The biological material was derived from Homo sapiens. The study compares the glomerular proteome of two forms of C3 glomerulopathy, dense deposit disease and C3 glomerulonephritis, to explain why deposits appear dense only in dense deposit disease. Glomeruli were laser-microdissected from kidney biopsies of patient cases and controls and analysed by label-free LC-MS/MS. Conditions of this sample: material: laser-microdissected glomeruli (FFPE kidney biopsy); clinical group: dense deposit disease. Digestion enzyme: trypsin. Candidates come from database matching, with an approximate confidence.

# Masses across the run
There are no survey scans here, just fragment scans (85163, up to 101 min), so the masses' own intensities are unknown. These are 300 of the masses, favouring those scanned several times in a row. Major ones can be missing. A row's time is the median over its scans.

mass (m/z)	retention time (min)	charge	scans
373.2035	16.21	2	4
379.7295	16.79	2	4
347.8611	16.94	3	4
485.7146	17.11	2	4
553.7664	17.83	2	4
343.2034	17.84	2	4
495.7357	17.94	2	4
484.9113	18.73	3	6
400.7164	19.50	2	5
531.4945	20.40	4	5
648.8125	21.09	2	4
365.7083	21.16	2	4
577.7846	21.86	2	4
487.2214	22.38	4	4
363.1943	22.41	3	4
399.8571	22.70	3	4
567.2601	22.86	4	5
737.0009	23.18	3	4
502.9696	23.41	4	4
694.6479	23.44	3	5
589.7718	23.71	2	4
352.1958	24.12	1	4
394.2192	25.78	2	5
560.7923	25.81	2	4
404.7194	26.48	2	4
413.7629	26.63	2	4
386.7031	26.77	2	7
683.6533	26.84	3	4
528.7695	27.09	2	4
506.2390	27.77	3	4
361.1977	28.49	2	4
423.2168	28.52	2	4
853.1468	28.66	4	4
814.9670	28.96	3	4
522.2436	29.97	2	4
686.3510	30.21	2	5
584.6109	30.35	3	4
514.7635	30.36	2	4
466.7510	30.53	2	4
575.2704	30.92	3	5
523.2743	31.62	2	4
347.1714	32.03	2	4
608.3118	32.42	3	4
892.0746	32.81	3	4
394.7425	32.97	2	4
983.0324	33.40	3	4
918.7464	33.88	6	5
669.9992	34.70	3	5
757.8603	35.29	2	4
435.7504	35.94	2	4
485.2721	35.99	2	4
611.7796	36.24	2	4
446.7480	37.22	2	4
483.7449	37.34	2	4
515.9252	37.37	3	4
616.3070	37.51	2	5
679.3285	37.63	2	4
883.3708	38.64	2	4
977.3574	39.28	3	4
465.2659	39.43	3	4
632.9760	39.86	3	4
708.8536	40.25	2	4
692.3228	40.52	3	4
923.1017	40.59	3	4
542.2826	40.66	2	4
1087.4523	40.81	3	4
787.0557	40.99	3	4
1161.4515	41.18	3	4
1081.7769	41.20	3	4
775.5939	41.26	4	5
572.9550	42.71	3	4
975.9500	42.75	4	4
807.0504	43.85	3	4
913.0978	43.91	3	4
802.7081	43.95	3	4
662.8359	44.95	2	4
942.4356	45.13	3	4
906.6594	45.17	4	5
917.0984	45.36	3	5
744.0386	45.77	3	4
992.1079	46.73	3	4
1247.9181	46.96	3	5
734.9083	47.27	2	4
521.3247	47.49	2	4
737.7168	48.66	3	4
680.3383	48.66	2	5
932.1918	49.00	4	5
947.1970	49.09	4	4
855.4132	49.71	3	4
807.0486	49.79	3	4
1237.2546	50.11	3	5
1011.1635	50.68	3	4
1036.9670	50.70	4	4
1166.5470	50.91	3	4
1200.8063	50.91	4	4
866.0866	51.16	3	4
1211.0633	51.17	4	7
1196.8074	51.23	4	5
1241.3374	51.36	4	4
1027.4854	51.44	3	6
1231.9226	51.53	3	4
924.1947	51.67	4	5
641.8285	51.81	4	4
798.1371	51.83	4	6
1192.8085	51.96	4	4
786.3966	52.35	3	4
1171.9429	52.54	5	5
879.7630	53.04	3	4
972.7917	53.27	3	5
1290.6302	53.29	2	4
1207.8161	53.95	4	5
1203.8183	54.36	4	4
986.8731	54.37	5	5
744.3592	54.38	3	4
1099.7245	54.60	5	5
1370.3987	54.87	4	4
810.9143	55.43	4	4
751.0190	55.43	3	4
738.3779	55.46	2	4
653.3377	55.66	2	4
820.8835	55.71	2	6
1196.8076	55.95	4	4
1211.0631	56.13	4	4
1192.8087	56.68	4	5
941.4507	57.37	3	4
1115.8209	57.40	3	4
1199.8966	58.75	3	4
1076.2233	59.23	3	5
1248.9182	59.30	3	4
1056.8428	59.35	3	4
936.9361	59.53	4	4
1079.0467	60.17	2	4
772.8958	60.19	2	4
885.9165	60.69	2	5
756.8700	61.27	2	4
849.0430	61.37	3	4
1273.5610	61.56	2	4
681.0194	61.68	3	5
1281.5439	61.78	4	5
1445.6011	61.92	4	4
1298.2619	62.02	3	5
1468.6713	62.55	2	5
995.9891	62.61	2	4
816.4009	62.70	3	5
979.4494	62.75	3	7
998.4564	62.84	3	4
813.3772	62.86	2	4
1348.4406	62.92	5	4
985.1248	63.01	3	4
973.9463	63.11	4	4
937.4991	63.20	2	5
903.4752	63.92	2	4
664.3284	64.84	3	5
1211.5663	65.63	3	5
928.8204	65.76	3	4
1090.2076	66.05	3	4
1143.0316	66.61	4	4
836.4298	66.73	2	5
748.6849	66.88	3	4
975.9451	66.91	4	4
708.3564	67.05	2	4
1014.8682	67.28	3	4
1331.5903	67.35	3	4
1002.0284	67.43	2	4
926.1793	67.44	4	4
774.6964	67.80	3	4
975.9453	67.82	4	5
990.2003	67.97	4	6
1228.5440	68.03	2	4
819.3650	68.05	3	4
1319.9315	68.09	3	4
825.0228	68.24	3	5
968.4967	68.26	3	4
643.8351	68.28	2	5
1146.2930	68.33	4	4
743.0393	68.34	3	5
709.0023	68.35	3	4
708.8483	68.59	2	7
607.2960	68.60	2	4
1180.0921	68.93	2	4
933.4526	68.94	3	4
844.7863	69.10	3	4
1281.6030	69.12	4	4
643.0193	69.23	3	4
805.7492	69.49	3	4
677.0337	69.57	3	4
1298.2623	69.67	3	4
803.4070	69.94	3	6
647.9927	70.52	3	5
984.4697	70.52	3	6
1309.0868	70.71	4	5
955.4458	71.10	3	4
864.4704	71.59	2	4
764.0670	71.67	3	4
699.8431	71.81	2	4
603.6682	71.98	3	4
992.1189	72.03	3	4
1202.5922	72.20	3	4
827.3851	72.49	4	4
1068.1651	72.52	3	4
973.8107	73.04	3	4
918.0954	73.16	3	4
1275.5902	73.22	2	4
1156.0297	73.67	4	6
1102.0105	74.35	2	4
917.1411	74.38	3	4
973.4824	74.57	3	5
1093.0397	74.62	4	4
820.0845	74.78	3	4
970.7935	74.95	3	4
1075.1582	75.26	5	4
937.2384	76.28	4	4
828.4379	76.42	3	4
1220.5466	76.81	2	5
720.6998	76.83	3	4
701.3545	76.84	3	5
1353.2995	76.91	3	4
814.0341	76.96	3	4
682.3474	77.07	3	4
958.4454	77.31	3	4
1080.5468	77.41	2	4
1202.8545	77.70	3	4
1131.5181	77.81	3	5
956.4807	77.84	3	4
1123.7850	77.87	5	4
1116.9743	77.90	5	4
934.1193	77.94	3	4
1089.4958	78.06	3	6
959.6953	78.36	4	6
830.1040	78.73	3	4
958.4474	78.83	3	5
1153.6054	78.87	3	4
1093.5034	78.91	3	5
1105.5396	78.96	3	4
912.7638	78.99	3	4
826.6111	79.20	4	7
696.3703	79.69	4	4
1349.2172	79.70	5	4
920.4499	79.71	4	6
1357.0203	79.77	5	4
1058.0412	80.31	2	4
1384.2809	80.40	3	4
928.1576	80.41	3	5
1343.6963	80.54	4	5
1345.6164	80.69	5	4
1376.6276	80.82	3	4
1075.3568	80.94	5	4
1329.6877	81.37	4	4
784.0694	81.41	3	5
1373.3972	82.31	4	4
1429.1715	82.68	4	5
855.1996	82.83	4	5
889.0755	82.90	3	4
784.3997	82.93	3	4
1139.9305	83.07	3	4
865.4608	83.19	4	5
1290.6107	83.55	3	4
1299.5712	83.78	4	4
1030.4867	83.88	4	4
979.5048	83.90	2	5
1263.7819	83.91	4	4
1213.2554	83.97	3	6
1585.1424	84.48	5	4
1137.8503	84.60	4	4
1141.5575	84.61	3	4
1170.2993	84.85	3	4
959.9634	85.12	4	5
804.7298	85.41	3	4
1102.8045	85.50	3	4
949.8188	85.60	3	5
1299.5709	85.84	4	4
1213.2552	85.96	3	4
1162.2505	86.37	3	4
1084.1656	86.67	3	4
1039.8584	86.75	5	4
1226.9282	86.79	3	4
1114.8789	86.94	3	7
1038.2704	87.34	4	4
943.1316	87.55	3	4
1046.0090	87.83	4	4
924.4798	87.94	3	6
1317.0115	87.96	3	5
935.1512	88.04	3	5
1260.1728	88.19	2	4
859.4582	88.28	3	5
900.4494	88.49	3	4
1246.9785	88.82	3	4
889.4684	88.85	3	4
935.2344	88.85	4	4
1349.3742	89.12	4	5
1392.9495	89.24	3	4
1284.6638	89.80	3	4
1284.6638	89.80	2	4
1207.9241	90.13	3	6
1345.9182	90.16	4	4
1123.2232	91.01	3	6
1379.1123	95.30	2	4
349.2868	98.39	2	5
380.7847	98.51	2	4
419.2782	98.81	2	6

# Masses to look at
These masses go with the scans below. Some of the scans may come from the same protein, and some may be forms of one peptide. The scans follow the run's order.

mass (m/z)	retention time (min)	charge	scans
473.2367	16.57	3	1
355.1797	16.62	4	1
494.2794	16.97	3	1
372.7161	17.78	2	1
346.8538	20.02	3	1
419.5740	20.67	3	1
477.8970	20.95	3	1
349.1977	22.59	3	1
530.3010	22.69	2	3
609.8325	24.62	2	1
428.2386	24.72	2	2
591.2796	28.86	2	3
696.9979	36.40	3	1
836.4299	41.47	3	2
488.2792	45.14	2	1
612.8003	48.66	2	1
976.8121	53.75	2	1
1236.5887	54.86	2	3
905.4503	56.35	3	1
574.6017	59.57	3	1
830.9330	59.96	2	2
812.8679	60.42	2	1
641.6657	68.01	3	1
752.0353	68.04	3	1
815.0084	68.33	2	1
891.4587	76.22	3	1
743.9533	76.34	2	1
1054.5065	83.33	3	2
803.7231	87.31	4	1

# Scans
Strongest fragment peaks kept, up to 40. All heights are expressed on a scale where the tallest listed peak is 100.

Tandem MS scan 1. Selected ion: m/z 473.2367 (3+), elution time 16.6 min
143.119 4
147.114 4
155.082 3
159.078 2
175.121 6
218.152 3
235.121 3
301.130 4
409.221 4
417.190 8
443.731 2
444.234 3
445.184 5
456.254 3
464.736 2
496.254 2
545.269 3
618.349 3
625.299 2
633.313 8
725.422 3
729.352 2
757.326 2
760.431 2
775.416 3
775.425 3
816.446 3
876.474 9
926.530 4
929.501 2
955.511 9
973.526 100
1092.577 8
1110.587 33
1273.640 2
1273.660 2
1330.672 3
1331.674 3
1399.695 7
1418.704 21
Labelled peaks: 175.121: y1 | 409.221: y3 | 633.313: y5 | 775.425: y6 | 876.474: y7 | 973.526: y8 | 1110.587: y9 | 1273.640: y10 | 1330.672: y11 | 445.184: b4 | 955.511: y8-H2O | 1092.577: y9-H2O | 417.190: a4 | 235.121: internal-HP | 301.130: internal-YH | 1331.674: y11 iso1
Shortlist:
- SGYHPTK(+14.02)SHSFR [highly likely]
Protein: Complement factor H-related protein 2 (CFHR2, P36980)

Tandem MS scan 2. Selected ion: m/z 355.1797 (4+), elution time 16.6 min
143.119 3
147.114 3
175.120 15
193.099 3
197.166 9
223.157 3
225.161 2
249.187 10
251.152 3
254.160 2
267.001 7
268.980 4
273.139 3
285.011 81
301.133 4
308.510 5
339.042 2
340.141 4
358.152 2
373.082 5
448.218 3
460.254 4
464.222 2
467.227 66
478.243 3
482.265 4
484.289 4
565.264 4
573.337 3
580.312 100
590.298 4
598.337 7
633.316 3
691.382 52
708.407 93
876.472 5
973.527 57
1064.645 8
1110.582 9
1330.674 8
The same neutral mass as scan 1, in a different charge state and at about the same time. Recurring here: that scan's y1, y5, y7, y8, y9 and y11.
Labelled peaks: 175.120: y1 | 633.316: y5 | 876.472: y7 | 973.527: y8 | 1110.582: y9 | 1330.674: y11
Shortlist:
- SGYHPTK(+14.02)SHSFR [highly likely]
Protein: Complement factor H-related protein 2 (CFHR2, P36980)

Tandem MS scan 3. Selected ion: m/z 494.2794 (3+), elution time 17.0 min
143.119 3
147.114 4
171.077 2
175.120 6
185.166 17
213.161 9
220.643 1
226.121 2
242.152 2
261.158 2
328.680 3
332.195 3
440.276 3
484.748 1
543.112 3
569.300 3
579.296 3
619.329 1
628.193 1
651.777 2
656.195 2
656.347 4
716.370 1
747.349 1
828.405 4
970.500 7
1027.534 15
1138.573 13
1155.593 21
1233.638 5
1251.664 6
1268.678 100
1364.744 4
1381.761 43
Labelled peaks: 175.120: y1 | 440.276: y3 | 220.643: y3^2 | 656.347: y5 | 328.680: y5^2 | 828.405: y7 | 1027.534: y9 | 1155.593: y10 | 1268.678: y11 | 1381.761: y12 | 213.161: b2 | 1138.573: y10-NH3 | 569.300: y10-H2O^2 | 1364.744: y12-NH3 | 185.166: a2 | 242.152: internal-LQ
Shortlist:
- VLLQGK(+14.02)GDSEHKR [highly likely]
Protein: Myosin-9 (MYH9, P35579)

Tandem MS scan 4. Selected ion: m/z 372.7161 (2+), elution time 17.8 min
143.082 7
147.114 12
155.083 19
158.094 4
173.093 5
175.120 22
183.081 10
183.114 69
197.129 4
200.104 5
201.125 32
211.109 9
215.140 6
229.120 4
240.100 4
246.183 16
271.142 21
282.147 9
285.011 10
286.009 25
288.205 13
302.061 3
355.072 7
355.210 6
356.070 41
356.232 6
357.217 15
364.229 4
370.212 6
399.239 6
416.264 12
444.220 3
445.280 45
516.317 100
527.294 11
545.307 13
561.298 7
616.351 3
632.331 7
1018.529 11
Labelled peaks: 147.114: y1 | 246.183: y2 | 445.280: y4 | 516.317: y5 | 229.120: b2 | 356.232: y3-H2O | 357.217: y3-NH3 | 211.109: b2-H2O | 282.147: b3-H2O | 201.125: a2 | 271.142: internal-AAQ | 370.212: internal-VAAQ
Shortlist:
- EVAAQVK [about even]
Protein: Parkinson disease protein 7 (PARK7, Q99497), if the peptide is right

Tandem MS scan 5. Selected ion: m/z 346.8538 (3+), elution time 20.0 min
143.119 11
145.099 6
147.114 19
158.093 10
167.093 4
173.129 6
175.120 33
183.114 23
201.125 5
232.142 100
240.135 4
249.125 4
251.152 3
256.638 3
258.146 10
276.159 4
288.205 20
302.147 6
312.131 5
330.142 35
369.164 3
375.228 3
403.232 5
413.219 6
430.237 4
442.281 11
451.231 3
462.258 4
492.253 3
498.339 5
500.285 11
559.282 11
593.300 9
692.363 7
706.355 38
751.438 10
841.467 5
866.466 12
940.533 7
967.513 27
Labelled peaks: 147.114: y1 | 276.159: y2 | 375.228: y3 | 751.438: y6 | 251.152: y6^3 | 866.466: y7 | 967.513: y8 | 258.146: y2-H2O | 145.099: a2
Shortlist:
- ATDKTFVEK [highly likely]
Protein: Myosin-10 (MYH10, P35580)

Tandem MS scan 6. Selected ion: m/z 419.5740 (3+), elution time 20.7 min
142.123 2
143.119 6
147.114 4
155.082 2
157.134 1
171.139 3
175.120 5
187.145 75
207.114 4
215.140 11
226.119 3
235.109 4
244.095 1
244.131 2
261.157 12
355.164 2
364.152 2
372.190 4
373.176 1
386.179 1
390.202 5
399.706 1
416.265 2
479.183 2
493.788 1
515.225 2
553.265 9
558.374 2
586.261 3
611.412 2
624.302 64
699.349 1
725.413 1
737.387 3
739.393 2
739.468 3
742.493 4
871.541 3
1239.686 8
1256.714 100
Labelled peaks: 175.120: y1 | 416.265: y3 | 558.374: y4 | 742.493: y6 | 871.541: y7 | 493.788: y8^2 | 386.179: b3 | 515.225: b4 | 586.261: b5 | 699.349: b6 | 1256.714: precursor
Shortlist:
- NRDEAIK(+14.02)QLR [about even]
Protein: Myosin-9 (MYH9, P35579), if the peptide is right

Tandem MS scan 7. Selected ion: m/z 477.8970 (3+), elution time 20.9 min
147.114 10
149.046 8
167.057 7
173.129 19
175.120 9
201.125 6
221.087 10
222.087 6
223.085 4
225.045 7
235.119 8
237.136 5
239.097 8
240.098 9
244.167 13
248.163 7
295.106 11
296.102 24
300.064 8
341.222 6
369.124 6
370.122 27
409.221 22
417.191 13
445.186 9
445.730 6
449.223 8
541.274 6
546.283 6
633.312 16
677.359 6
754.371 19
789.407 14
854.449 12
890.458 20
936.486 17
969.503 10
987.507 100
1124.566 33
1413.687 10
Compared with scan 2, the neutral mass is about 13.98 Da heavier. Shared peaks include scan 2's y1 and y5. Shifted by that mass: scan 2's y7 to 890.458, y8 to 987.507, y9 to 1124.566.
Labelled peaks: 175.120: y1 | 409.221: y3 | 546.283: y4 | 633.312: y5 | 789.407: y6 | 890.458: y7 | 445.730: y7^2 | 987.507: y8 | 1124.566: y9 | 445.186: b4 | 969.503: y8-H2O | 417.191: a4 | 235.119: internal-HP
Shortlist:
- SGYHPTK(+27.99)SHSFR [highly likely]
Protein: Complement factor H-related protein 2 (CFHR2, P36980)

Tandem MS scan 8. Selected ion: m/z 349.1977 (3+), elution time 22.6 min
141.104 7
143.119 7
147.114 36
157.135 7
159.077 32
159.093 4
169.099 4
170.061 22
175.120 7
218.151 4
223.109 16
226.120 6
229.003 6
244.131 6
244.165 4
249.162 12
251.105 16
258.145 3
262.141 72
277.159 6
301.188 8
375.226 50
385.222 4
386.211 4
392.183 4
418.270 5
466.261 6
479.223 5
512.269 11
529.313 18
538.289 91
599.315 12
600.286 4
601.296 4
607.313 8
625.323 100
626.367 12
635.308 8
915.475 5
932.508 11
Labelled peaks: 147.114: y1 | 932.508: y7 | 529.313: b4 | 386.211: b6^2 | 258.145: y2-NH3 | 385.222: y3-H2O | 601.296: y5-NH3 | 915.475: y7-NH3 | 159.093: Imm-W
Shortlist:
- LKWTNQQK [highly likely]
Protein: Complement factor H-related protein 2 (CFHR2, P36980)

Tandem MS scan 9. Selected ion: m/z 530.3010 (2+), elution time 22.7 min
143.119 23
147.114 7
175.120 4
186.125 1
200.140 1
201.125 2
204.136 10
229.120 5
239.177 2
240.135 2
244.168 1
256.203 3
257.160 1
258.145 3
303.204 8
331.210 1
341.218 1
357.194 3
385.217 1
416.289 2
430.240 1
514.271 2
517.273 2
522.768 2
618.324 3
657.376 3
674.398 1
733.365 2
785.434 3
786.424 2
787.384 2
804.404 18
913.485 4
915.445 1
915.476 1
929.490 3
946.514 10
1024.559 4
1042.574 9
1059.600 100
Labelled peaks: 147.114: y1 | 517.273: y4 | 618.324: y5 | 804.404: y6 | 946.514: y7 | 256.203: b2 | 657.376: b5 | 785.434: b6 | 913.485: b7 | 257.160: y2-H2O | 258.145: y2-NH3 | 787.384: y6-NH3 | 929.490: y7-NH3 | 239.177: b2-NH3 | 1059.600: precursor
Shortlist:
- LK(+14.02)WTNQQK [highly likely]
Protein: Complement factor H-related protein 2 (CFHR2, P36980)

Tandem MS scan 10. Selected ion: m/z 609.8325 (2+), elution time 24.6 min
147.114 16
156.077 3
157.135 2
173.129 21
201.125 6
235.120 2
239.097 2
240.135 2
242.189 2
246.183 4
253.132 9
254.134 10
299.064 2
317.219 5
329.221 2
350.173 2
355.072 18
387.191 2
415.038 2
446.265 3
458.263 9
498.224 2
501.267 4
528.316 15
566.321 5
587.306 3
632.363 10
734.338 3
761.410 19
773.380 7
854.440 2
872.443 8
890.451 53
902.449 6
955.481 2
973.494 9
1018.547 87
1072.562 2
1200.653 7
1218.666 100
Labelled peaks: 147.114: y1 | 246.183: y2 | 317.219: y3 | 446.265: y4 | 632.363: y6 | 761.410: y7 | 890.451: y8 | 1018.547: y9 | 566.321: y10^2 | 201.125: b2 | 329.221: b3 | 458.263: b4 | 587.306: b5 | 902.449: b8 | 973.494: b9 | 1072.562: b10 | 872.443: y8-H2O | 501.267: y9-NH3^2 | 955.481: b9-H2O | 173.129: a2 | 1218.666: precursor | 242.189: internal-LK | 387.191: internal-KEE
Shortlist:
- SLKEESVEAVK [almost certain]
Protein: Nestin (NES, P48681)

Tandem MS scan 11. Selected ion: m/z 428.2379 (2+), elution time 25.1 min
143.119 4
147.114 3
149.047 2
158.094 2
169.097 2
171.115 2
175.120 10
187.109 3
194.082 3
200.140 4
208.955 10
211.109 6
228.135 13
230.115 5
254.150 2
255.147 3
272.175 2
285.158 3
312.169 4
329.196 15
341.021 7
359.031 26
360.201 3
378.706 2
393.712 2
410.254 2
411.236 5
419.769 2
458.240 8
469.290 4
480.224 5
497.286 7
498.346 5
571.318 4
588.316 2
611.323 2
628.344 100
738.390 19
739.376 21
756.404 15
Labelled peaks: 175.120: y1 | 272.175: y2 | 329.196: y3 | 458.240: y4 | 571.318: y5 | 628.344: y6 | 756.404: y7 | 378.706: y7^2 | 228.135: b2 | 285.158: b3 | 158.094: y1-NH3 | 255.147: y2-NH3 | 312.169: y3-NH3 | 611.323: y6-NH3 | 738.390: y7-H2O | 739.376: y7-NH3 | 211.109: b2-NH3 | 200.140: a2 | 143.119: internal-GL-CO | 171.115: internal-GL
Shortlist:
- VQGLEGPR [almost certain]
Protein: Nestin (NES, P48681)

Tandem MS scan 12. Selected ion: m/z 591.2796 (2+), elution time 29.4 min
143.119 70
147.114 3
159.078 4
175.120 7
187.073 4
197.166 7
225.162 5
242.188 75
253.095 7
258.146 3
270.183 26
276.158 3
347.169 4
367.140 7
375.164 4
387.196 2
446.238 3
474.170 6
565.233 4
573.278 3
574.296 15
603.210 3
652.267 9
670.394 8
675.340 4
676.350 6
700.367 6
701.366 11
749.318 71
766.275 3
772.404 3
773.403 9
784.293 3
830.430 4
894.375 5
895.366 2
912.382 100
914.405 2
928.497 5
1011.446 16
Labelled peaks: 147.114: y1 | 276.158: y2 | 565.233: y4 | 652.267: y5 | 749.318: y6 | 375.164: y6^2 | 912.382: y7 | 1011.446: y8 | 270.183: b2 | 258.146: y2-H2O | 894.375: y7-H2O | 895.366: y7-NH3 | 143.119: a1 | 242.188: a2 | 474.170: internal-PSC(+57.02)E | 603.210: internal-PSC(+57.02)EE
Shortlist:
- (+57.02)-LVYPSC(+57.02)EEK [highly likely]
Protein: Complement factor H-related protein 2 (CFHR2, P36980)

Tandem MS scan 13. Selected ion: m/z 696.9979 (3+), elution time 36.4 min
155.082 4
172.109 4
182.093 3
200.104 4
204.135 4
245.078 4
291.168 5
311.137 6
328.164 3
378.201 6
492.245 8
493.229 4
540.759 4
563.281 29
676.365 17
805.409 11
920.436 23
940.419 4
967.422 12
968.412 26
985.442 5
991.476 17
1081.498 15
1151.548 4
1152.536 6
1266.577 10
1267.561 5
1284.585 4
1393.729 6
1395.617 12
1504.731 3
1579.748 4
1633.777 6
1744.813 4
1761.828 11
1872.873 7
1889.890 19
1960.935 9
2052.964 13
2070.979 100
Labelled peaks: 204.135: y2 | 291.168: y3 | 378.201: y4 | 492.245: y5 | 563.281: y6 | 676.365: y7 | 805.409: y8 | 920.436: y9 | 991.476: y10 | 1504.731: y14 | 1633.777: y15 | 1761.828: y16 | 1889.890: y17 | 1960.935: y18 | 200.104: b2 | 328.164: b3 | 985.442: b8 | 1284.585: b11 | 1744.813: y16-NH3 | 1872.873: y17-NH3 | 182.093: b2-H2O | 311.137: b3-NH3 | 967.422: b8-H2O | 968.412: b8-NH3 | 1081.498: b9-NH3 | 540.759: b9-H2O^2 | 1151.548: b10-H2O | 1152.536: b10-NH3 | 1266.577: b11-H2O | 1267.561: b11-NH3 | 1395.617: b12-H2O | 1579.748: b14-H2O | 172.109: a2 | 245.078: internal-DE
Shortlist:
- QAQQERDELADEIANSSGK [almost certain]
Protein: Myosin-9 (MYH9, P35579)

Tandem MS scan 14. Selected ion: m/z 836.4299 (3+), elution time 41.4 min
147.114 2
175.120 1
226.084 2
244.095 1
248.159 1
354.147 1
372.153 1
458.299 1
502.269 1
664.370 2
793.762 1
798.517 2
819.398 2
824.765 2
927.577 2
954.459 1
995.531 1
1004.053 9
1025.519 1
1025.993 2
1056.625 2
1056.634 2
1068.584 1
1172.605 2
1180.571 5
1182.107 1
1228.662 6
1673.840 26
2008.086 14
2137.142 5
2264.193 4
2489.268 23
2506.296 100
Labelled peaks: 147.114: y1 | 248.159: y2 | 458.299: y4 | 798.517: y7 | 927.577: y8 | 1056.625: y9 | 1228.662: y11 | 664.370: y12^2 | 1004.053: y18^2 | 1068.584: y19^2 | 2264.193: y20 | 244.095: b2 | 372.153: b3 | 954.459: b8 | 1180.571: b10 | 1025.519: b18^2 | 995.531: y18-NH3^2 | 226.084: b2-H2O | 354.147: b3-H2O | 1172.605: b21-NH3^2
Shortlist:
- ENQEPLRSPEVGDEEALRPLTK [almost certain]
Protein: Nestin (NES, P48681)

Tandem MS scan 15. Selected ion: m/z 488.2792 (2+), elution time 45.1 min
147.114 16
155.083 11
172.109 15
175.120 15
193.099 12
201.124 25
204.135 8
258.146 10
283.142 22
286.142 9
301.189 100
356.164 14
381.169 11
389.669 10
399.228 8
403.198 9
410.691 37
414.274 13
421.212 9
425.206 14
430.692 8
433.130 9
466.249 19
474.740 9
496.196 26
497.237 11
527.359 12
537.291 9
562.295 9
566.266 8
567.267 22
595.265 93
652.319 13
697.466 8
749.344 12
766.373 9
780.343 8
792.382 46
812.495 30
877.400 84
Labelled peaks: 147.114: y1 | 204.135: y2 | 301.189: y3 | 414.274: y4 | 527.359: y5 | 697.466: y7 | 812.495: y8 | 562.295: b5 | 286.142: internal-DGI | 399.228: internal-DGII
Shortlist:
- YDGIILPGK [almost certain]
Protein: Large ribosomal subunit protein uL5 (RPL11, P62913)

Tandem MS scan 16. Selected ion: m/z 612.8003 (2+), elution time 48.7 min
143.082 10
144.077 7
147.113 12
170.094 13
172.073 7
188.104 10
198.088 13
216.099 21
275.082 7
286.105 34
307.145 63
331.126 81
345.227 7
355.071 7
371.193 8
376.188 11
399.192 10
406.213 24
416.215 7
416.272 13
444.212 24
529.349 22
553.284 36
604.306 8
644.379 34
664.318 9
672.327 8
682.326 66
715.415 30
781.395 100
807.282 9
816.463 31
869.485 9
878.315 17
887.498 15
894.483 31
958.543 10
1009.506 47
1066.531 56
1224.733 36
Labelled peaks: 147.113: y1 | 307.145: y2 | 406.213: y3 | 553.284: y4 | 682.326: y5 | 781.395: y6 | 894.483: y7 | 1009.506: y8 | 1066.531: y9 | 216.099: b2 | 331.126: b3 | 444.212: b4 | 672.327: b6 | 664.318: y5-H2O | 198.088: b2-H2O | 188.104: a2 | 416.215: a4 | 376.188: internal-VEF
Shortlist:
- (+57.02)-TGDIVEFVC(+57.02)K [highly likely]
Protein: Complement factor H-related protein 2 (CFHR2, P36980)

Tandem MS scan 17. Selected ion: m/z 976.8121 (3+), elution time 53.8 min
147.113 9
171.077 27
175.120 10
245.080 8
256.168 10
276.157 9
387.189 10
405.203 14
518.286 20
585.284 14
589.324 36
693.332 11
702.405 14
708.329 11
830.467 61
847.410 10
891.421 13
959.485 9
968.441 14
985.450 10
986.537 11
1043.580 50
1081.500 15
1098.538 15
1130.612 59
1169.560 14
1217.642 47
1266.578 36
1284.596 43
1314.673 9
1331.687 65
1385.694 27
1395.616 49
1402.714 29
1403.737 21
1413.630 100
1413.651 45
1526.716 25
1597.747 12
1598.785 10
Compared with scan 13, the neutral mass is about 839.44 Da heavier. Shared peaks include scan 13's b8 and b11. Shifted by that mass: scan 13's y2 to 1043.580 (y10 here), y3 to 1130.612 (y11 here), y4 to 1217.642 (y12 here), y5 to 1331.687 (y13 here), y6 to 1402.714 (y14 here).
Labelled peaks: 147.113: y1 | 276.157: y2 | 405.203: y3 | 518.286: y4 | 589.324: y5 | 702.405: y6 | 830.467: y8 | 1043.580: y10 | 1130.612: y11 | 1217.642: y12 | 1331.687: y13 | 1402.714: y14 | 985.450: b8 | 1098.538: b9 | 1169.560: b10 | 585.284: b10^2 | 1284.596: b11 | 1413.630: b12 | 1526.716: b13 | 1597.747: b14 | 387.189: y3-H2O | 1314.673: y13-NH3 | 1385.694: y14-NH3 | 1081.500: b9-NH3 | 1266.578: b11-H2O | 1395.616: b12-H2O | 847.410: b15-H2O^2 | 245.080: internal-DE | 256.168: internal-ALA
Shortlist:
- QAQQERDELADEIANSSGK(+27.99)GALALEEK [highly likely]
Protein: Myosin-9 (MYH9, P35579)

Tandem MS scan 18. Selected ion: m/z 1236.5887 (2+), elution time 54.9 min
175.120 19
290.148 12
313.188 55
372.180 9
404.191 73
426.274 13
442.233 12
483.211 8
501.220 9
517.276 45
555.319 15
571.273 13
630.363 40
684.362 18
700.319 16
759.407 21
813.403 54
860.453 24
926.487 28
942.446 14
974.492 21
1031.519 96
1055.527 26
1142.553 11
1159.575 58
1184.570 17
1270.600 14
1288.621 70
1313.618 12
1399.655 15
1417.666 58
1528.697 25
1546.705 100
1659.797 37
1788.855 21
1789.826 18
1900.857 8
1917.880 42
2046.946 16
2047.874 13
Labelled peaks: 175.120: y1 | 290.148: y2 | 404.191: y3 | 517.276: y4 | 630.363: y5 | 759.407: y6 | 860.453: y7 | 974.492: y8 | 1031.519: y9 | 1159.575: y10 | 1288.621: y11 | 1417.666: y12 | 1546.705: y13 | 1659.797: y14 | 1917.880: y16 | 313.188: b3 | 426.274: b4 | 555.319: b5 | 684.362: b6 | 813.403: b7 | 926.487: b8 | 1055.527: b9 | 1184.570: b10 | 1313.618: b11 | 1142.553: y10-NH3 | 1270.600: y11-H2O | 1399.655: y12-H2O | 1528.697: y13-H2O | 1900.857: y16-NH3 | 372.180: internal-LEE | 442.233: internal-AQLE | 501.220: internal-LEEE
Shortlist:
- IAQLEEELEEEQGNTELINDR [almost certain]
Protein: Myosin-9 (MYH9, P35579)

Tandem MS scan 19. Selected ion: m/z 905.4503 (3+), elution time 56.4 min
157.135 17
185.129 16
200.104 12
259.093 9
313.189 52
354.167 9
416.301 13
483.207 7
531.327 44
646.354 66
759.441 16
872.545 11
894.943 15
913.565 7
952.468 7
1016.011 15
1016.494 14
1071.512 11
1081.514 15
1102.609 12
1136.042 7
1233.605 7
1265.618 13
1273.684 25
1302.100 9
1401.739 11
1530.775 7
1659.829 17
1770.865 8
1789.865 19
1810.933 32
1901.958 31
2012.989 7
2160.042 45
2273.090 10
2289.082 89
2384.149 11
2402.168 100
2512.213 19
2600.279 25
Relative to scan 18, the neutral mass is about 242.17 Da heavier. Shared peaks include that scan's b3. Moved by the same mass: that scan's y3 to 646.354 (y5 here), y4 to 759.441 (y6 here), y7 to 1102.609 (y9 here), y9 to 1273.684 (y11 here), y10 to 1401.739 (y12 here).
Labelled peaks: 416.301: y3 | 531.327: y4 | 646.354: y5 | 759.441: y6 | 1102.609: y9 | 1273.684: y11 | 1401.739: y12 | 1530.775: y13 | 1659.829: y14 | 894.943: y15^2 | 1901.958: y16 | 1016.011: y17^2 | 2160.042: y18 | 2289.082: y19 | 2402.168: y20 | 1265.618: y21^2 | 185.129: b2 | 313.189: b3 | 1770.865: y15-H2O | 2012.989: y17-H2O | 1071.512: y18-H2O^2 | 1136.042: y19-H2O^2 | 2384.149: y20-H2O | 2512.213: y21-H2O | 157.135: a2 | 200.104: internal-AQ | 259.093: internal-EE
Shortlist:
- IAQLEEELEEEQGNTELIN(+0.98)DRLK [almost certain]
Protein: Myosin-9 (MYH9, P35579)

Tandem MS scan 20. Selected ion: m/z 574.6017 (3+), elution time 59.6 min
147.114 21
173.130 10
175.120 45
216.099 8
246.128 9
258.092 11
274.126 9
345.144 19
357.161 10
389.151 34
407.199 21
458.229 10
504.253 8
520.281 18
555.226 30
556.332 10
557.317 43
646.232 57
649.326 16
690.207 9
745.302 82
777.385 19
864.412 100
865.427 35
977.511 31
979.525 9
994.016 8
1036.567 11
Labelled peaks: 147.114: y1 | 407.199: y3 | 520.281: y4 | 649.326: y5 | 777.385: y6 | 864.412: y7 | 977.511: y8 | 274.126: b2 | 389.151: b3 | 646.232: b5 | 745.302: b6 | 246.128: a2 | 216.099: internal-SQ | 258.092: internal-PC(+57.02) | 345.144: internal-SQE | 357.161: internal-PC(+57.02)V | 458.229: internal-ISQE
Shortlist:
- C(+57.02)LDPC(+57.02)VISQEIMEK [almost certain]
Protein: Complement factor H-related protein 2 (CFHR2, P36980)

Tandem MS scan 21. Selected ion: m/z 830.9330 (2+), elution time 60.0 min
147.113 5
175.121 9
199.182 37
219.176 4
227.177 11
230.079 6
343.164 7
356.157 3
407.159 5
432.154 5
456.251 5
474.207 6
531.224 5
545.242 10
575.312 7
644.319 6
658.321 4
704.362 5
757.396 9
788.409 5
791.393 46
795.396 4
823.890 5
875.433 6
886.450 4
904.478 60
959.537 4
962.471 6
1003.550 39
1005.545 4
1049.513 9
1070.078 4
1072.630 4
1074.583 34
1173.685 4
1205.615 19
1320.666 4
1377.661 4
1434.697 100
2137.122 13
Labelled peaks: 175.121: y1 | 575.312: y5 | 704.362: y6 | 791.393: y7 | 904.478: y8 | 1003.550: y9 | 1074.583: y10 | 1205.615: y11 | 1320.666: y12 | 1377.661: y13 | 1434.697: y14 | 227.177: b2 | 456.251: b5 | 658.321: b7 | 757.396: b8 | 199.182: a2 | 230.079: internal-GGD | 343.164: internal-IGGD
Shortlist:
- IIGGDMAVLSEAELSR [almost certain]
Protein: Papilin (PAPLN, O95428)

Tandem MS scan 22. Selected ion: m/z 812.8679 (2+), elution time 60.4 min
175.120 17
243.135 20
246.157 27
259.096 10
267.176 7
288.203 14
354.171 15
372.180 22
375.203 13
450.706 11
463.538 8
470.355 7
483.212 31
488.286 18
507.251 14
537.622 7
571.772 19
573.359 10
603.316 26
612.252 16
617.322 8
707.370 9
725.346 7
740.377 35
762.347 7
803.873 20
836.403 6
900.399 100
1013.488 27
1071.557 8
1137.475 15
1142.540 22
Labelled peaks: 175.120: y1 | 246.157: y2 | 375.203: y3 | 488.286: y4 | 603.316: y5 | 740.377: y6 | 900.399: y7 | 450.706: y7^2 | 1013.488: y8 | 507.251: y8^2 | 1142.540: y9 | 571.772: y9^2 | 354.171: b3 | 483.212: b4 | 612.252: b5 | 725.346: b6 | 1137.475: b9 | 803.873: precursor-H2O^2 | 243.135: internal-EL | 259.096: internal-EE | 372.180: internal-ELE
Shortlist:
- (-17.03)-QELEEIC(+57.02)HDLEAR [almost certain]
Protein: Myosin-9 (MYH9, P35579)

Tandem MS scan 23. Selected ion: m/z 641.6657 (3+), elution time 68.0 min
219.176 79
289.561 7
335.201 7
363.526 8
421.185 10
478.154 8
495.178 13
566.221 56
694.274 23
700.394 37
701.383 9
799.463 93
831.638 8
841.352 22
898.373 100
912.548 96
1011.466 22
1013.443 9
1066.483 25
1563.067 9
Labelled peaks: nothing assigned
Shortlist: none found

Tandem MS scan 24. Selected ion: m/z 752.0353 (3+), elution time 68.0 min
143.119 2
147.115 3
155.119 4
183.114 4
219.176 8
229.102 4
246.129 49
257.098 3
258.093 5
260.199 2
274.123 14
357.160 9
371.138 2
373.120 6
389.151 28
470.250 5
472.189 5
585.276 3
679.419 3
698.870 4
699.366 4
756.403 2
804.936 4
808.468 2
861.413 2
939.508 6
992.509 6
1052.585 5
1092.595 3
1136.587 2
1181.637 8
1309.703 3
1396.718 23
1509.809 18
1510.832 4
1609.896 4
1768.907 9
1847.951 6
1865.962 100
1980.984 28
Compared with scan 20, the neutral mass is about 532.30 Da heavier. The peaks in common include scan 20's b2, b3 and y1. Moved by the same mass: scan 20's y3 to 939.508 (y7 here), y4 to 1052.585 (y8 here), y5 to 1181.637 (y9 here), y6 to 1309.703 (y10 here), y7 to 1396.718 (y11 here).
Labelled peaks: 147.115: y1 | 260.199: y2 | 679.419: y5 | 808.468: y6 | 939.508: y7 | 470.250: y7^2 | 1052.585: y8 | 1181.637: y9 | 1309.703: y10 | 1396.718: y11 | 698.870: y11^2 | 1509.809: y12 | 804.936: y13^2 | 1768.907: y14 | 1865.962: y15 | 1980.984: y16 | 274.123: b2 | 389.151: b3 | 1847.951: y15-H2O | 371.138: b3-H2O | 246.129: a2 | 258.093: internal-PC(+57.02) | 357.160: internal-PC(+57.02)V | 373.120: internal-DPC(+57.02) | 472.189: internal-DPC(+57.02)V | 699.366: y11^2 iso1
Shortlist:
- C(+57.02)LDPC(+57.02)VISQEIMEK(+14.02)YNIK [highly likely]
Protein: Complement factor H-related protein 2 (CFHR2, P36980)

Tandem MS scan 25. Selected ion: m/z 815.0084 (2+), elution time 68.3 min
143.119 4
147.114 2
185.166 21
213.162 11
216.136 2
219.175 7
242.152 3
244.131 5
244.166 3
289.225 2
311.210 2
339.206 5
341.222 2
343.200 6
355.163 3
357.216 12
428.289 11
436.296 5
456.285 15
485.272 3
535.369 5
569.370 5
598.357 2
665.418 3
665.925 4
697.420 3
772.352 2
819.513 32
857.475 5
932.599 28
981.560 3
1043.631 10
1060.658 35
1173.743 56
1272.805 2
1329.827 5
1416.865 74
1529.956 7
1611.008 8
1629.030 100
Labelled peaks: 147.114: y1 | 289.225: y2 | 436.296: y3 | 535.369: y4 | 819.513: y7 | 932.599: y8 | 1060.658: y9 | 1173.743: y10 | 1272.805: y11 | 1329.827: y12 | 665.418: y12^2 | 1416.865: y13 | 1529.956: y14 | 213.162: b2 | 357.216: b4 | 456.285: b5 | 569.370: b6 | 697.420: b7 | 1043.631: y9-NH3 | 339.206: b4-H2O | 185.166: a2 | 428.289: a5 | 1629.030: precursor | 242.152: internal-LQ | 244.131: internal-SGV | 341.222: internal-VLQ | 665.925: y12^2 iso1
Shortlist:
- VISGVLQLGNIVFK(+14.02)K [highly likely]
- VISGVLQLGNIVFKK(+14.02) [less likely]
The site of the modification is ambiguous.
Protein: Myosin-9 (MYH9, P35579)

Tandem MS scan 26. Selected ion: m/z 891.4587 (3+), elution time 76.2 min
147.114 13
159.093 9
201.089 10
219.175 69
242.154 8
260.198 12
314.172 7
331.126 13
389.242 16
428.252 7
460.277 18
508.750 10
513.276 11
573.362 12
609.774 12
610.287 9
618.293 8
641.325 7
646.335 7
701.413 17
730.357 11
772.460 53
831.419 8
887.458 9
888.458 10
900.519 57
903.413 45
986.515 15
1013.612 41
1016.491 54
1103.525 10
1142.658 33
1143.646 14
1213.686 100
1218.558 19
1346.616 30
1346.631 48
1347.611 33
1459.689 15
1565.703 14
Labelled peaks: 147.114: y1 | 260.198: y2 | 389.242: y3 | 460.277: y4 | 573.362: y5 | 701.413: y6 | 772.460: y7 | 900.519: y8 | 1013.612: y9 | 1142.658: y10 | 1213.686: y11 | 428.252: b3 | 903.413: b8 | 1016.491: b9 | 508.750: b9^2 | 1103.525: b10 | 1218.558: b11 | 609.774: b11^2 | 1346.616: b12 | 1459.689: b13 | 730.357: b13^2 | 201.089: internal-AE | 314.172: internal-IAE | 331.126: internal-SDQ | 1347.611: b12 iso1
Shortlist:
- (+57.02)-KLEGDSTDLSDQIAELQAQIAELK [about even]
- K(+57.02)LEGDSTDLSDQIAELQAQIAELK [less likely]
- KLE(+57.02)GDSTDLSDQIAELQAQIAELK [less likely]
The site of the modification is ambiguous.
Protein: Myosin-9 (MYH9, P35579), if the peptide is right

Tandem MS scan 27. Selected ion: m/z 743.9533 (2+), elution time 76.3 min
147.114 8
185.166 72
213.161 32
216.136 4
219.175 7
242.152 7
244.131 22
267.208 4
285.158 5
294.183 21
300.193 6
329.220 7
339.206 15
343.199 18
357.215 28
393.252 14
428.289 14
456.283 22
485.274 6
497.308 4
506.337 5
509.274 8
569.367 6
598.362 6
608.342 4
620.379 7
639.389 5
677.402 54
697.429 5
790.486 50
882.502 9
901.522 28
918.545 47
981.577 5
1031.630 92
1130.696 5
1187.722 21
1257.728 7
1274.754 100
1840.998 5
Relative to scan 25, this peptide measures about 142.11 Da lighter. Recurring here: scan 25's b2, b4, b5, b6, b7 and y1. Moved by the same mass: scan 25's y3 to 294.183 (y2 here), y4 to 393.252 (y3 here), y7 to 677.402 (y6 here), y8 to 790.486 (y7 here), y9 to 918.545 (y8 here).
Labelled peaks: 147.114: y1 | 294.183: y2 | 393.252: y3 | 506.337: y4 | 620.379: y5 | 677.402: y6 | 790.486: y7 | 918.545: y8 | 1031.630: y9 | 1130.696: y10 | 1187.722: y11 | 1274.754: y12 | 213.161: b2 | 300.193: b3 | 357.215: b4 | 456.283: b5 | 569.367: b6 | 697.429: b7 | 981.577: b10 | 901.522: y8-NH3 | 1257.728: y12-NH3 | 339.206: b4-H2O | 185.166: a2 | 329.220: a4 | 428.289: a5 | 242.152: internal-LQ | 244.131: internal-SGV | 285.158: internal-LGN
Shortlist:
- VISGVLQLGNIVFK [almost certain]
Protein: Myosin-9 (MYH9, P35579)

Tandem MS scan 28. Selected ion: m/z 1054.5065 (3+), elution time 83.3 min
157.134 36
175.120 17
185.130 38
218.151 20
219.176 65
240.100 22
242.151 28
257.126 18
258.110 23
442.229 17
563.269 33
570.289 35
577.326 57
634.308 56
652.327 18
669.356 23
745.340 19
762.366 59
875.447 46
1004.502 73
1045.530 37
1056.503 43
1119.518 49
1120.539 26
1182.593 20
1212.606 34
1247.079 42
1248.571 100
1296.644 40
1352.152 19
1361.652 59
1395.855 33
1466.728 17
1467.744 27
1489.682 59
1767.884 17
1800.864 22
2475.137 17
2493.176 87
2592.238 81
Labelled peaks: 218.151: y2 | 563.269: y5 | 634.308: y6 | 762.366: y7 | 875.447: y8 | 1004.502: y9 | 1119.518: y10 | 1248.571: y11 | 1361.652: y12 | 2493.176: y21 | 1247.079: y21^2 | 2592.238: y22 | 185.130: b2 | 442.229: b4 | 570.289: b5 | 669.356: b6 | 1800.864: b15 | 745.340: y7-NH3 | 2475.137: y21-H2O | 1352.152: y23-NH3^2 | 652.327: b6-NH3 | 1182.593: b10-H2O | 157.134: a2 | 240.100: internal-EQ-H2O | 242.151: internal-QL | 257.126: internal-QQ | 258.110: internal-EQ
Shortlist:
- ALEQQVEEMK(+14.02)TQLEELEDELQATEDAK [less likely]
- ALEQQVEE(+14.02)MKTQLEELEDELQATEDAK [less likely]
- ALEQQVE(+14.02)EMKTQLEELEDELQATEDAK [less likely]
- ALEQQVEEMKTQLE(+14.02)ELEDELQATEDAK [less likely]
The site of the modification is ambiguous.
Protein: Myosin-9 (MYH9, P35579), if the peptide is right

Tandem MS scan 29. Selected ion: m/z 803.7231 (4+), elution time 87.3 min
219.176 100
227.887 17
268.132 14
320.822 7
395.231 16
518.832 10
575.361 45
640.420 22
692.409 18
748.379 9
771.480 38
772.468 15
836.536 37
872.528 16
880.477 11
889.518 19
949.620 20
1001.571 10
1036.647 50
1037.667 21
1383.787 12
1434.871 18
Labelled peaks: 575.361: y5 | 771.480: y7 | 872.528: y8 | 1001.571: y9 | 1383.787: y13 | 692.409: y13^2 | 889.518: y17^2 | 640.420: b6 | 836.536: b8 | 949.620: b9 | 1036.647: b10 | 518.832: b10^2 | 1434.871: b14 | 395.231: internal-LPSP
Shortlist:
- RLGSLLPVLSPTSLPSPLPATLETPVPAFLK [highly likely]
Protein: Nestin (NES, P48681)

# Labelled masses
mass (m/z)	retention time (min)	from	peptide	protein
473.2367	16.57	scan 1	SGYHPTK(+14.02)SHSFR	CFHR2
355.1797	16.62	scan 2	SGYHPTK(+14.02)SHSFR	CFHR2
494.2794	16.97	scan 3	VLLQGK(+14.02)GDSEHKR	MYH9
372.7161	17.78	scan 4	EVAAQVK (uncertain)	PARK7, if the peptide is right
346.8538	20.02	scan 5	ATDKTFVEK	MYH10
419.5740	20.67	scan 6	NRDEAIK(+14.02)QLR (only a guess)	MYH9, if the peptide is right
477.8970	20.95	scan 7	SGYHPTK(+27.99)SHSFR	CFHR2
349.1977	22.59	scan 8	LKWTNQQK	CFHR2
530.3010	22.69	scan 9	LK(+14.02)WTNQQK	CFHR2
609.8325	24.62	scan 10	SLKEESVEAVK	NES
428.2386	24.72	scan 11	VQGLEGPR	NES
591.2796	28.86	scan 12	(+57.02)-LVYPSC(+57.02)EEK	CFHR2
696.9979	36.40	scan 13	QAQQERDELADEIANSSGK	MYH9
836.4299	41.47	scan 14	ENQEPLRSPEVGDEEALRPLTK	NES
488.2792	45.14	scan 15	YDGIILPGK	RPL11
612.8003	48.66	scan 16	(+57.02)-TGDIVEFVC(+57.02)K	CFHR2
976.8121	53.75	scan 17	QAQQERDELADEIANSSGK(+27.99)GALALEEK	MYH9
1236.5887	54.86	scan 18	IAQLEEELEEEQGNTELINDR	MYH9
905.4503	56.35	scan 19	IAQLEEELEEEQGNTELIN(+0.98)DRLK	MYH9
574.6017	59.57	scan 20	C(+57.02)LDPC(+57.02)VISQEIMEK	CFHR2
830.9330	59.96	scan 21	IIGGDMAVLSEAELSR	PAPLN
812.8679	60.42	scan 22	(-17.03)-QELEEIC(+57.02)HDLEAR	MYH9
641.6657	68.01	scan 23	unknown	-
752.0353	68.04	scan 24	C(+57.02)LDPC(+57.02)VISQEIMEK(+14.02)YNIK	CFHR2
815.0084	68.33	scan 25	VISGVLQLGNIVFK(+14.02)K (site uncertain)	MYH9
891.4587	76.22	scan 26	(+57.02)-KLEGDSTDLSDQIAELQAQIAELK (only a guess)	MYH9, if the peptide is right
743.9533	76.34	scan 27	VISGVLQLGNIVFK	MYH9
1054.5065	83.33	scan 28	ALEQQVEEMK(+14.02)TQLEELEDELQATEDAK (only a guess)	MYH9, if the peptide is right
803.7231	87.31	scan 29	RLGSLLPVLSPTSLPSPLPATLETPVPAFLK	NES

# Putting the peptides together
- Scans 1, 2, 7, 8, 9, 12, 16, 20 and 24: 6 peptides of Complement factor H-related protein 2 (CFHR2, P36980). These scans cover residues 203-228, 233-254 and 262-270 of its 270 residues.
- Scans 3, 13, 17, 18, 19, 22, 25 and 27: 8 peptides of Myosin-9 (MYH9, P35579). These scans cover residues 342-356, 911-923, 1235-1247, 1698-1724 and 1731-1753 of its 1960 residues. Scans 6, 26 and 28 may belong here too.
- Scans 10, 11, 14 and 29: 4 peptides of Nestin (NES, P48681). These scans cover residues 343-373, 673-694, 809-819 and 1134-1141 of its 1621 residues.